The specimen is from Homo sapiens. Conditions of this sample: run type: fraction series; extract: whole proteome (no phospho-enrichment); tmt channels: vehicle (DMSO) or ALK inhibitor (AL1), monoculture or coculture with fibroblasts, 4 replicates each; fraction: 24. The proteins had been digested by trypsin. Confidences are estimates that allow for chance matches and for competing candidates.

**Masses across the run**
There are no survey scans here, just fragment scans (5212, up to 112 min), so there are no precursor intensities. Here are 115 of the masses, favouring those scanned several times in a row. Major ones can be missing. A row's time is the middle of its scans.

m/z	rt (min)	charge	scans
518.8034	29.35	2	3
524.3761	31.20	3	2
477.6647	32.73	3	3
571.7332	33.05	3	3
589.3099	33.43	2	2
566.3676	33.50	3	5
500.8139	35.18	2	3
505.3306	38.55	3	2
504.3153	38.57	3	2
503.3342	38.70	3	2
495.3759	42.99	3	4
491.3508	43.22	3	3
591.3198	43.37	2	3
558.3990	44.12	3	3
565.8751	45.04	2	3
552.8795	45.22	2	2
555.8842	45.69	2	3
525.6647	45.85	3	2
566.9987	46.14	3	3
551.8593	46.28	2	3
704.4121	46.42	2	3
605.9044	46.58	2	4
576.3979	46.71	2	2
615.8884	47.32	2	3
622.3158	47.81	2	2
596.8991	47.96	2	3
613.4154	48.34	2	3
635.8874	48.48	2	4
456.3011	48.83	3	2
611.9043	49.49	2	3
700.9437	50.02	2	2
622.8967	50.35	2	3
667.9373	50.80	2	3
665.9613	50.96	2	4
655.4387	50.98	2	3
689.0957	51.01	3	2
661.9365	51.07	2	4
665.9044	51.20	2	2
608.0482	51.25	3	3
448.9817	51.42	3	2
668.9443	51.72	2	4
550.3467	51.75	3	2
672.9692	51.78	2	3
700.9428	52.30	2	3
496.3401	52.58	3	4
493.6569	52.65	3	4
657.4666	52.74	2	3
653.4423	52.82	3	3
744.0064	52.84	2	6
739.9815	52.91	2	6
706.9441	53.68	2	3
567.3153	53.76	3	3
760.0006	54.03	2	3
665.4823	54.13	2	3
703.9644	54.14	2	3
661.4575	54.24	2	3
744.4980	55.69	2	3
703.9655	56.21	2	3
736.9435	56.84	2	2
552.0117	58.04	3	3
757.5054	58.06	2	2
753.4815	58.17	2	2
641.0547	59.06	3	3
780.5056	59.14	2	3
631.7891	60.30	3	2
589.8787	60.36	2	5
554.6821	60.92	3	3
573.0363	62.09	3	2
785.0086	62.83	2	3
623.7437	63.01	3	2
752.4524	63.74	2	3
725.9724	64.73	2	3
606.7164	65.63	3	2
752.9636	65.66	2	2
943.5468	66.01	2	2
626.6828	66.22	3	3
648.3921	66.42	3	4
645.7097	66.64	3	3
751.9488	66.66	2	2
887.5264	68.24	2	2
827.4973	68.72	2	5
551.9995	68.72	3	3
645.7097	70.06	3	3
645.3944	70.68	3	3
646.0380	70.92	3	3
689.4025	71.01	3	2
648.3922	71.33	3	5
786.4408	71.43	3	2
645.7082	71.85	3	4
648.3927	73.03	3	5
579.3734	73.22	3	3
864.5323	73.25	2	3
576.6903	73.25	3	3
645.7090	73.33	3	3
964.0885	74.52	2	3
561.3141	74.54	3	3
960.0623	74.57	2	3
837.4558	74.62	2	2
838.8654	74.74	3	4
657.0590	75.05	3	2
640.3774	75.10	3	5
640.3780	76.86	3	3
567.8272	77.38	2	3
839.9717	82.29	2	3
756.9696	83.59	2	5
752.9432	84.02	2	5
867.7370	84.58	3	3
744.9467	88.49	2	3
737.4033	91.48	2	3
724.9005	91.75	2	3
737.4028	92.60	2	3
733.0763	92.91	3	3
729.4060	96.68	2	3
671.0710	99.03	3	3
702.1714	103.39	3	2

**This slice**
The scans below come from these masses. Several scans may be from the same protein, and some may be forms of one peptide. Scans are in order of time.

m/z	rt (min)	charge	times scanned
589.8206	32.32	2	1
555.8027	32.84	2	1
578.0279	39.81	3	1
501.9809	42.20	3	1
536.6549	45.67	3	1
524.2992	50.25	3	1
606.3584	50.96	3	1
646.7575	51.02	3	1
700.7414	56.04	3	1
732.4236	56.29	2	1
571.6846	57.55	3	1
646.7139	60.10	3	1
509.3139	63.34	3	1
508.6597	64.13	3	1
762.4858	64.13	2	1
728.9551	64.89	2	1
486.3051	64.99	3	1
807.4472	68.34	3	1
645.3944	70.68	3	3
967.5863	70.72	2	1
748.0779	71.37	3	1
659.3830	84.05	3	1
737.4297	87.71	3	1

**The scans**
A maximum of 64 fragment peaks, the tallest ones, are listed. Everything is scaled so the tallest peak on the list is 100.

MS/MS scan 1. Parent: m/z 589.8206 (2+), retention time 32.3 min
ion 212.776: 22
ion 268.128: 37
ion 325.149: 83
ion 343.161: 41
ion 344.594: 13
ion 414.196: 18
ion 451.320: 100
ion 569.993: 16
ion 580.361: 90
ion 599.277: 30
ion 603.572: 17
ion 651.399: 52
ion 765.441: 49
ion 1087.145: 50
ID: (+42.01)-AATGANAEK(+304.21)
P(correct): 0.99
Protein: Uridine phosphorylase 1 (UPP1, Q16831)
Peak assignments:
268.128: b3-18
325.149: b4-18
343.161: b4
414.196: b5
451.320: y1
580.361: y2
599.277: b7
651.399: y3
765.441: y4

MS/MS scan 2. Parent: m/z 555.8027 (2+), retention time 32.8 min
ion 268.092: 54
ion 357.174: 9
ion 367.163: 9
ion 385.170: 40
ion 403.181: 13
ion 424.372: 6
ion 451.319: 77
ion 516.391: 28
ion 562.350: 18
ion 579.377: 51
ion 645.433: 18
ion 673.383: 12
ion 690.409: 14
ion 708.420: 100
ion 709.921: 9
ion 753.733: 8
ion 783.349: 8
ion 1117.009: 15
ID: (+42.01)-SSSVEQK(+304.21)
P(correct): 0.98
Protein: PHD finger protein 6 (PHF6, Q8IWS0)
Peak assignments:
385.170: b4-18
403.181: b4
451.319: y1
562.350: y2-17
579.377: y2
690.409: y3-18
708.420: y3

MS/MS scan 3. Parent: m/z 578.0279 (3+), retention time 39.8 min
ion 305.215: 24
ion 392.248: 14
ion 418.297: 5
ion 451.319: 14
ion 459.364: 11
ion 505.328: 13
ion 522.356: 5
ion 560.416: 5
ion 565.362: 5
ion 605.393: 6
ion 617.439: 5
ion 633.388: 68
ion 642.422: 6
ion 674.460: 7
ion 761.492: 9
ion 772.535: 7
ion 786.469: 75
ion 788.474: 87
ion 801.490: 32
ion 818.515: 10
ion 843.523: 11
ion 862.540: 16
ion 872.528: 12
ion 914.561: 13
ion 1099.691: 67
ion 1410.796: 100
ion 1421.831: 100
ID: (+304.21)-SLQPLAPRNK(+304.21)
P(correct): 0.99
Protein: Major vault protein (MVP, Q14764)
Peak assignments:
305.215: intact tag
392.248: b1
451.319: y1
505.328: b2
565.362: y2
605.393: a3
633.388: b3
801.490: y4-17
818.515: y4
843.523: b5
872.528: y5-17
914.561: b6
1099.691: y7

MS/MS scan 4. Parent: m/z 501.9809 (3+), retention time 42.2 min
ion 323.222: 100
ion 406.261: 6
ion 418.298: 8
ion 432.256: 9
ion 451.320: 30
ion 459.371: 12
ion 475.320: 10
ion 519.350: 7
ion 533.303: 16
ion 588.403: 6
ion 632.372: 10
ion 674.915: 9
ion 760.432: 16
ID: (+304.21)-LGLRQVTGVTR
P(correct): 0.99
Protein: Nascent polypeptide-associated complex subunit alpha (NACA, Q13765)
Peak assignments:
418.298: b1
432.256: y4
475.320: b2
533.303: y5
588.403: b3
632.372: y6
760.432: y7

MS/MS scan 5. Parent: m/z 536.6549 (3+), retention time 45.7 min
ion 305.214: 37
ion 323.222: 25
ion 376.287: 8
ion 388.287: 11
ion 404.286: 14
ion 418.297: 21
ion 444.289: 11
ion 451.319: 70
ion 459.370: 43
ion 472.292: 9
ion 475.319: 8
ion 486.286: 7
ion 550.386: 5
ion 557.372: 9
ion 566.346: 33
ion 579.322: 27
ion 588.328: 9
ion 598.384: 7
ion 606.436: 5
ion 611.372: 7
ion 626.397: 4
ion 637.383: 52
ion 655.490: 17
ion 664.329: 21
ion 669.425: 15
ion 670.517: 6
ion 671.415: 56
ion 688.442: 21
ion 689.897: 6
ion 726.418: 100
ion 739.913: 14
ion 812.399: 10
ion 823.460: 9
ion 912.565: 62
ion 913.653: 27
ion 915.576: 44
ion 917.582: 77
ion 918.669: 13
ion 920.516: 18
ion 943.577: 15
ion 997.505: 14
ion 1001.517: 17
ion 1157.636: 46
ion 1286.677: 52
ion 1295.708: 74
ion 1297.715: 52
ID: (+304.21)-RLNPWADK(+304.21)
P(correct): 0.99
Protein: Patatin-like phospholipase domain-containing protein 6 (PNPLA6, Q8IY17)
Peak assignments:
305.214: intact tag
451.319: y1
486.286: b5^2
557.372: b2-17
566.346: y2
579.322: b7^2
637.383: y3
671.415: b3-17
688.442: b3
823.460: y4
920.516: y5
1157.636: b7

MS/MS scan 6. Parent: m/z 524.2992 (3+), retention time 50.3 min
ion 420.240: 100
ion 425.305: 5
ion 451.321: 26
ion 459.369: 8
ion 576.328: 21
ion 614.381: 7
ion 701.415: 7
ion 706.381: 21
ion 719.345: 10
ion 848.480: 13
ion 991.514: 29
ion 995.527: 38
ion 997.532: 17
ID: (+304.21)-DFRFSYK(+304.21)
P(correct): 0.99
Protein: Golgi apparatus protein 1 (GLG1, Q92896)
Peak assignments:
420.240: b1
451.321: y1
576.328: y6^2
614.381: y2
701.415: y3
706.381: b3-17
848.480: y4

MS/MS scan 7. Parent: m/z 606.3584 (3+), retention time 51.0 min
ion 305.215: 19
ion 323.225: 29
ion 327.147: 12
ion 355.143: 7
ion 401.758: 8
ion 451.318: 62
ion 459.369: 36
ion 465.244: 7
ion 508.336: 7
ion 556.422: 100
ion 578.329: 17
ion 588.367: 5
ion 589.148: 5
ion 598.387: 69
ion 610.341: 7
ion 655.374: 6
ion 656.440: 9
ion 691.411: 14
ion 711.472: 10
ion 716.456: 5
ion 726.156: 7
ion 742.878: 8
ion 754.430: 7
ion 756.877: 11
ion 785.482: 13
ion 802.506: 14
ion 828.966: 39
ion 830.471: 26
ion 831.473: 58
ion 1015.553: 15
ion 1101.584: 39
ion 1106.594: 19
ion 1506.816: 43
ID: (+304.21)-RLVEC(+57.02)GSLFK(+304.21)
P(correct): 0.90
Protein: Plexin-B2 (PLXNB2, O15031)
Peak assignments:
305.215: intact tag
401.758: b4^2
451.318: y1
598.387: y2
610.341: b8^2
656.440: b3-17
711.472: y3
785.482: b4-17
802.506: b4
1015.553: y6
1106.594: b7

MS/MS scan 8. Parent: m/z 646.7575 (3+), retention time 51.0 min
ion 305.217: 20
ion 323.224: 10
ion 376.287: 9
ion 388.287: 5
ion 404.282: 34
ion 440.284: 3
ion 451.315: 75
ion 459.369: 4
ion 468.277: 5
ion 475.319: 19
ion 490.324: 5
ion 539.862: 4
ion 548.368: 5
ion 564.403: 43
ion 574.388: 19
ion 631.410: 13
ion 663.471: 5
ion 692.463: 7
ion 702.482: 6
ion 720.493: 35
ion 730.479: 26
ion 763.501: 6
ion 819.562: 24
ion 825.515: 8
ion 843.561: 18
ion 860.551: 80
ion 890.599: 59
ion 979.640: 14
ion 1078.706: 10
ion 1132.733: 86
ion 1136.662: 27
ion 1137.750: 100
ID: (+304.21)-K(+304.21)IEVPAQLK(+304.21)
P(correct): 0.99
Protein: Protein ELYS (AHCTF1, Q8WYP5)
Peak assignments:
305.217: intact tag
451.315: y1
490.324: b3^2
539.862: b4^2
564.403: y2
692.463: y3
763.501: y4
860.551: y5
979.640: b3
1078.706: b4

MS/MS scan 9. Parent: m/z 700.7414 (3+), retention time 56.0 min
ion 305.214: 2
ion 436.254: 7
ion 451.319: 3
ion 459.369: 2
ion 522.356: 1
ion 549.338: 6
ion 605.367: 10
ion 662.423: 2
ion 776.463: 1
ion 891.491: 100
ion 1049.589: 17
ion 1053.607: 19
ID: (+304.21)-MIINDPRYSALAK(+304.21)
P(correct): 0.99
Protein: Pre-mRNA-processing factor 40 homolog A (PRPF40A, O75400)
Peak assignments:
305.214: intact tag
436.254: b1
451.319: y1
522.356: y2
549.338: b2
605.367: y8^2
662.423: b3
776.463: b4
891.491: b5

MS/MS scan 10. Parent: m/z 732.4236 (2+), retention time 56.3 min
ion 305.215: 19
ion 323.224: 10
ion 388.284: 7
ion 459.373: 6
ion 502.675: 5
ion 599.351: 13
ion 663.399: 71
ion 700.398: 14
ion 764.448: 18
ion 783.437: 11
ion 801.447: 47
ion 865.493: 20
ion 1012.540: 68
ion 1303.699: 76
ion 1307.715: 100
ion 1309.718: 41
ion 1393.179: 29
ID: (+304.21)-FFTTPDK(+304.21)
P(correct): 0.95
Protein: Fibroleukin (FGL2, Q14314)
Peak assignments:
305.215: intact tag
599.351: b2
663.399: y3
700.398: b3
764.448: y4
783.437: b4-18
801.447: b4
865.493: y5

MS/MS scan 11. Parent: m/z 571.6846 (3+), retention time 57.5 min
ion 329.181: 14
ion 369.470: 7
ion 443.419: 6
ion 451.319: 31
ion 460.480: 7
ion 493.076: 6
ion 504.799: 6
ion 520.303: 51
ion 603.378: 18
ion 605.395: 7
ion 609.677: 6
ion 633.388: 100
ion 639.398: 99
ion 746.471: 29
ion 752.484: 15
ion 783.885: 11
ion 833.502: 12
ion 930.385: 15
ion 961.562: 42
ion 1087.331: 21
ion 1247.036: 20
ID: (+304.21)-NTLLSQISTK(+304.21)
P(correct): 0.99
Protein: Golgin subfamily B member 1 (GOLGB1, Q14789)
Peak assignments:
329.181: internal LSQ
451.319: y1
520.303: b2
605.395: a3
633.388: b3
639.398: y3
746.471: b4
752.484: y4
833.502: b5
961.562: b6

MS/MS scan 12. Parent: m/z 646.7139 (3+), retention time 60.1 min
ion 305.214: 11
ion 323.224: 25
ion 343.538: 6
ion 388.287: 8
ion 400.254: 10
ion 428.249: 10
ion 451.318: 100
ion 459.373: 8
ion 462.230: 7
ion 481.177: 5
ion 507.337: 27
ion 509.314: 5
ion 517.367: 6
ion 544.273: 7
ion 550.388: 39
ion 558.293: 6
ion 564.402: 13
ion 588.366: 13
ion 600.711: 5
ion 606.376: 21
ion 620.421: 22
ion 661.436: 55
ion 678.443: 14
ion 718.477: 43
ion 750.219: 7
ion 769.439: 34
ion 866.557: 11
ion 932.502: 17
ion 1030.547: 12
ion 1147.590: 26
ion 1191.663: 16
ID: (+304.21)-SLTYYTNLQVK(+304.21)
P(correct): 0.99
Protein: Mechanosensitive cation channel TMEM63A (TMEM63A, O94886)
Peak assignments:
305.214: intact tag
451.318: y1
550.388: y2
588.366: b3-18
606.376: b3
678.443: y3
769.439: b4
932.502: b5
1147.590: b7

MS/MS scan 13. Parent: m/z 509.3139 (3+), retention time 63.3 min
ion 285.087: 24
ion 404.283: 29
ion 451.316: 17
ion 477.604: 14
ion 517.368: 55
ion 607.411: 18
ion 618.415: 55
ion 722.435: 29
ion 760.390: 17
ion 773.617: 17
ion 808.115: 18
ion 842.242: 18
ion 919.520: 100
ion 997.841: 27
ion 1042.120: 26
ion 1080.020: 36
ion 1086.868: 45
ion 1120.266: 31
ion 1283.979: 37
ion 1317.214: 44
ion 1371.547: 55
ID: (+304.21)-VLTWDVGK(+304.21)
P(correct): 0.99
Protein: AP-3 complex subunit mu-1 (AP3M1, Q9Y2T2)
Peak assignments:
404.283: b1
451.316: y1
517.368: b2
607.411: y3
618.415: b3
722.435: y4
919.520: b5

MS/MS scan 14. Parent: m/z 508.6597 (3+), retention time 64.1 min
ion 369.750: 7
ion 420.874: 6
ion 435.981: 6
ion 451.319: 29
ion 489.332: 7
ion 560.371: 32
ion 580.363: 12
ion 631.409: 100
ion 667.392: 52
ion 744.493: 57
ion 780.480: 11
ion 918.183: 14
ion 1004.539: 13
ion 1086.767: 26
ID: (+304.21)-AIAALISEK(+304.21)
P(correct): 0.99
Protein: DnaJ homolog subfamily C member 10 (DNAJC10, Q8IXB1)
Peak assignments:
451.319: y1
489.332: b2
560.371: b3
580.363: y2
631.409: b4
667.392: y3
744.493: b5
780.480: y4

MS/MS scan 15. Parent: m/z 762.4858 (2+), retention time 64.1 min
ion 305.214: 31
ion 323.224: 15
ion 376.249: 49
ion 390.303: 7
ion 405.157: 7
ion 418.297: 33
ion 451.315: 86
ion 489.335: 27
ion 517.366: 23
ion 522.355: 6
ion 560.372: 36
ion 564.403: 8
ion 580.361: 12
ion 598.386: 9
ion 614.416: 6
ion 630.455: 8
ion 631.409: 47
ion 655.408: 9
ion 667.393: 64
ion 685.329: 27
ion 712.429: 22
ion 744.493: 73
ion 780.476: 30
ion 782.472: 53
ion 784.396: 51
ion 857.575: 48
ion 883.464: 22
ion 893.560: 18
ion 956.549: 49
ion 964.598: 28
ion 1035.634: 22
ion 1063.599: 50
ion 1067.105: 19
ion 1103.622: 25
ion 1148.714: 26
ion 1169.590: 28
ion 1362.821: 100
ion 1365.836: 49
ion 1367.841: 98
The same neutral mass as scan 14, in a different charge state and at about the same time. Recurring here: that scan's b2, b3, b4, b5, y1, y2, y3 and y4.
ID: (+304.21)-AIAALISEK(+304.21)
P(correct): 0.99
Protein: DnaJ homolog subfamily C member 10 (DNAJC10, Q8IXB1)
Peak assignments:
305.214: intact tag
376.249: b1
451.315: y1
489.335: b2
560.372: b3
580.361: y2
631.409: b4
667.393: y3
744.493: b5
780.476: y4
857.575: b6
893.560: y5
964.598: y6
1035.634: y7
1148.714: y8

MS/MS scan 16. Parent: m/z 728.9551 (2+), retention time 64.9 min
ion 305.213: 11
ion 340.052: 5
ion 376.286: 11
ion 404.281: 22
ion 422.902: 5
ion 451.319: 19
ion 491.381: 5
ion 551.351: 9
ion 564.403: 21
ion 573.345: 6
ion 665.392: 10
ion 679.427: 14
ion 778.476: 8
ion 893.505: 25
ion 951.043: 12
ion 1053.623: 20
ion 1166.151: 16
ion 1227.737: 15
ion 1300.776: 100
ID: (+304.21)-VFNIDLK(+304.21)
P(correct): 0.99
Protein: Gamma-interferon-inducible protein 16 (IFI16, Q16666)
Peak assignments:
305.213: intact tag
376.286: a1
404.281: b1
451.319: y1
551.351: b2
564.403: y2
665.392: b3
679.427: y3
778.476: b4
893.505: b5
1053.623: y6

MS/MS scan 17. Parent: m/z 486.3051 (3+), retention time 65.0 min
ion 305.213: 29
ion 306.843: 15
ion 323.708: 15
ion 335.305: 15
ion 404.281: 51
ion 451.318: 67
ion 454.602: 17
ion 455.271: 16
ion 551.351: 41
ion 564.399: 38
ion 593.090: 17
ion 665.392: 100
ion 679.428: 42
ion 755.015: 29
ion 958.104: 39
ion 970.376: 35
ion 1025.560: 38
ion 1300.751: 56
Same neutral mass as scan 16, at another charge and at about the same time. Shared peaks include that scan's b1, b2, b3, y1, y2 and y3.
ID: (+304.21)-VFNIDLK(+304.21)
P(correct): 0.99
Protein: Gamma-interferon-inducible protein 16 (IFI16, Q16666)
Peak assignments:
305.213: intact tag
404.281: b1
451.318: y1
551.351: b2
564.399: y2
665.392: b3
679.428: y3

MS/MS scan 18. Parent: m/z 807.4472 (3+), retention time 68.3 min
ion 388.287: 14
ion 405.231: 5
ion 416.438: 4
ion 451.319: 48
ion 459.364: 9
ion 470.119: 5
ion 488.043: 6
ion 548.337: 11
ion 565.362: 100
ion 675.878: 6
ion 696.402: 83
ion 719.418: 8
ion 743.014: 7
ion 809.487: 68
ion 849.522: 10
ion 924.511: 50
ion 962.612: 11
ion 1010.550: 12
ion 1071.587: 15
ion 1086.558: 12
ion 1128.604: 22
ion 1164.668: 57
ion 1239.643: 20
ID: (+304.21)-RFGALLSDQGFDLMNK(+304.21)
P(correct): 0.99
Protein: Cyclin-dependent kinase 11B (CDK11B, P21127) (or a close relative)
Peak assignments:
451.319: y1
548.337: y2-17
565.362: y2
696.402: y3
719.418: b4-17
809.487: y4
849.522: b5
924.511: y5
962.612: b6
1071.587: y6
1128.604: y7
1164.668: b8
1239.643: y8-17

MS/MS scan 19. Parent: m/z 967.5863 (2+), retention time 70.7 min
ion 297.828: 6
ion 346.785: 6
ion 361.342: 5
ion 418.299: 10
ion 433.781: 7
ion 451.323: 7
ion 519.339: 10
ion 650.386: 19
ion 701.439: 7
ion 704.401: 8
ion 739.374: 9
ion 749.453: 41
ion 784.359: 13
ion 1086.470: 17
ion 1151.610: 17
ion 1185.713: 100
ID: (+304.21)-LTMVPPNIAELK(+304.21)
P(correct): 0.90
Protein: Ras suppressor protein 1 (RSU1, Q15404)
Peak assignments:
418.299: b1
451.323: y1
519.339: b2
650.386: b3
749.453: b4
1185.713: y8

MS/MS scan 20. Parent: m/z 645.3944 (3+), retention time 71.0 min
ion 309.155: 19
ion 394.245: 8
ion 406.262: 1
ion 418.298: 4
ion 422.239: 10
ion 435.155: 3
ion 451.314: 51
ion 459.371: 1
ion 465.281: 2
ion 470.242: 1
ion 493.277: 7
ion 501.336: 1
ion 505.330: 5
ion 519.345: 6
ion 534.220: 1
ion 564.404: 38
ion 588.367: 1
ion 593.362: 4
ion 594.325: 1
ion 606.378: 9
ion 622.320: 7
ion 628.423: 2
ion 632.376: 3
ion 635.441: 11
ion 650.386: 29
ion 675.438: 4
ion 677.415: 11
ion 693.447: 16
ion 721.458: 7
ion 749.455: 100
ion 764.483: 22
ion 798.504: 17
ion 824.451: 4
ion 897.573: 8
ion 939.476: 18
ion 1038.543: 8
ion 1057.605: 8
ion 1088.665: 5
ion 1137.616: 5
Same neutral mass as scan 19, at another charge and at about the same time. The peaks in common include that scan's b1, b2, b3 and b4.
ID: (+304.21)-LTMVPPNIAELK(+304.21)
P(correct): 0.99
Protein: Ras suppressor protein 1 (RSU1, Q15404)
Peak assignments:
309.155: internal PPN
418.298: b1
422.239: internal PPNI
493.277: internal PPNIA
501.336: b2-18
519.345: b2
564.404: y2
593.362: y8^2
622.320: internal PPNIAE
632.376: b3-18
650.386: b3
675.438: y3-18
693.447: y3
721.458: a4
749.455: b4
764.483: y4
1057.605: b7
1088.665: y7

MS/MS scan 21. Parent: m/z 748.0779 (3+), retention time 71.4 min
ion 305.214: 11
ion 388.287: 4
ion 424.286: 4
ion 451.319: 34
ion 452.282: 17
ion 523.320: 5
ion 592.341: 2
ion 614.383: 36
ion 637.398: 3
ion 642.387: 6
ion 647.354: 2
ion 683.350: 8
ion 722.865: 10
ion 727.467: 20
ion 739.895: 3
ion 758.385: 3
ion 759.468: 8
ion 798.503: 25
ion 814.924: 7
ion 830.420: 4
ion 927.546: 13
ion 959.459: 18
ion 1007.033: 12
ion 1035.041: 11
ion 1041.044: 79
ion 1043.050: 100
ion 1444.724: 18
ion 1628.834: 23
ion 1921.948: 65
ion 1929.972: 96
ID: (+304.21)-FAC(+57.02)FERTVEALYK(+304.21)
P(correct): 0.99
Protein: Solute carrier family 25 member 3 (SLC25A3, Q00325)
Peak assignments:
305.214: intact tag
424.286: a1
451.319: y1
452.282: b1
523.320: b2
614.383: y2
642.387: y8^2
683.350: b3
722.865: b9^2
727.467: y3
758.385: b10^2
798.503: y4
814.924: b11^2
830.420: b4
927.546: y5
959.459: b5
1444.724: b9
1628.834: b11

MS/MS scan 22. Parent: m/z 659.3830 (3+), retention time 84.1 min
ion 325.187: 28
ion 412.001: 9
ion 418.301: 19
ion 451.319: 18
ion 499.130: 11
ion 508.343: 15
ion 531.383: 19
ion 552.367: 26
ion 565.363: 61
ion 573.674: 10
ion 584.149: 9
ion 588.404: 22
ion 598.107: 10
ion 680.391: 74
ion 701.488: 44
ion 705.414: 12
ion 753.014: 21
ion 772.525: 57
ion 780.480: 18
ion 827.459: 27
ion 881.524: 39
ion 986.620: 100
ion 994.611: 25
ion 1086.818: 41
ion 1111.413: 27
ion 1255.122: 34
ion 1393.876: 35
ID: (+304.21)-LIGLAVDYFDGGK(+304.21)
P(correct): 0.99
Protein: Lysophospholipid acyltransferase 5 (LPCAT3, Q6P1A2)
Peak assignments:
418.301: b1
451.319: y1
508.343: y2
531.383: b2
565.363: y3
588.404: b3
680.391: y4
701.488: b4
772.525: b5
827.459: y5
986.620: b7

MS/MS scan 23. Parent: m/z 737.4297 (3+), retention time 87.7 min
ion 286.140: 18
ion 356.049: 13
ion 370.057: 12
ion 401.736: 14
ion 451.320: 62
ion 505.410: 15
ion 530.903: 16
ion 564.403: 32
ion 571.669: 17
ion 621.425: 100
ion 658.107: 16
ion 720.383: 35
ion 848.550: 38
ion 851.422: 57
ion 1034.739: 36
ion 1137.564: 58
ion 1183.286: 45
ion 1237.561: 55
ID: (+304.21)-SAEQMIGDIINLGLK(+304.21)
P(correct): 0.90
Protein: Synemin (SYNM, O15061)
Peak assignments:
286.140: internal IGD
451.320: y1
564.403: y2
621.425: y3
720.383: b4
848.550: y5
851.422: b5

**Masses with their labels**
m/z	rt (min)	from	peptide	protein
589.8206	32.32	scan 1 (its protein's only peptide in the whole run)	(+42.01)-AATGANAEK(+304.21)	UPP1 (rests on one peptide)
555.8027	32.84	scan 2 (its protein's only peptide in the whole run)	(+42.01)-SSSVEQK(+304.21)	PHF6 (rests on one peptide)
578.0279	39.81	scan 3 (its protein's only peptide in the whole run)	(+304.21)-SLQPLAPRNK(+304.21)	MVP (rests on one peptide)
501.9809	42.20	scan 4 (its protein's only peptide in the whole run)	(+304.21)-LGLRQVTGVTR	NACA (rests on one peptide)
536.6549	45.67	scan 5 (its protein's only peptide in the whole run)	(+304.21)-RLNPWADK(+304.21)	PNPLA6 (rests on one peptide)
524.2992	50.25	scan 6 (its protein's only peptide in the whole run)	(+304.21)-DFRFSYK(+304.21)	GLG1 (rests on one peptide)
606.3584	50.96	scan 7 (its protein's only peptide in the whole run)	(+304.21)-RLVEC(+57.02)GSLFK(+304.21)	PLXNB2 (rests on one peptide)
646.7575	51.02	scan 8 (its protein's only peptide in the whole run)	(+304.21)-K(+304.21)IEVPAQLK(+304.21)	AHCTF1 (rests on one peptide)
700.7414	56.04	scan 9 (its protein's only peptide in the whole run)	(+304.21)-MIINDPRYSALAK(+304.21)	PRPF40A (rests on one peptide)
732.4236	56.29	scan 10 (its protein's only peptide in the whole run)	(+304.21)-FFTTPDK(+304.21)	FGL2 (rests on one peptide)
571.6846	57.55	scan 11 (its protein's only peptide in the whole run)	(+304.21)-NTLLSQISTK(+304.21)	GOLGB1 (rests on one peptide)
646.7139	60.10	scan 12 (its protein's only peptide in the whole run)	(+304.21)-SLTYYTNLQVK(+304.21)	TMEM63A (rests on one peptide)
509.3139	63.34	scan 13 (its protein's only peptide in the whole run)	(+304.21)-VLTWDVGK(+304.21)	AP3M1 (rests on one peptide)
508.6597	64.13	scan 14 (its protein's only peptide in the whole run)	(+304.21)-AIAALISEK(+304.21)	DNAJC10 (rests on one peptide)
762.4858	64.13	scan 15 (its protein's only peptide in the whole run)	(+304.21)-AIAALISEK(+304.21)	DNAJC10 (rests on one peptide)
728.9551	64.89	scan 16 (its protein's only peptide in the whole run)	(+304.21)-VFNIDLK(+304.21)	IFI16 (rests on one peptide)
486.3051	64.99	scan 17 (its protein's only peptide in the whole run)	(+304.21)-VFNIDLK(+304.21)	IFI16 (rests on one peptide)
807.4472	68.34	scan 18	(+304.21)-RFGALLSDQGFDLMNK(+304.21)	CDK11B (or a close relative)
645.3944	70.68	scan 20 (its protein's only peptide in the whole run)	(+304.21)-LTMVPPNIAELK(+304.21)	RSU1 (rests on one peptide)
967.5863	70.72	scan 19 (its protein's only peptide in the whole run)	(+304.21)-LTMVPPNIAELK(+304.21)	RSU1 (rests on one peptide)
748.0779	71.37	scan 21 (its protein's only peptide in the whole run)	(+304.21)-FAC(+57.02)FERTVEALYK(+304.21)	SLC25A3 (rests on one peptide)
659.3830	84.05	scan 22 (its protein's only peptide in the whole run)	(+304.21)-LIGLAVDYFDGGK(+304.21)	LPCAT3 (rests on one peptide)
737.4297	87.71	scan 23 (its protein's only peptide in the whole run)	(+304.21)-SAEQMIGDIINLGLK(+304.21)	SYNM (rests on one peptide)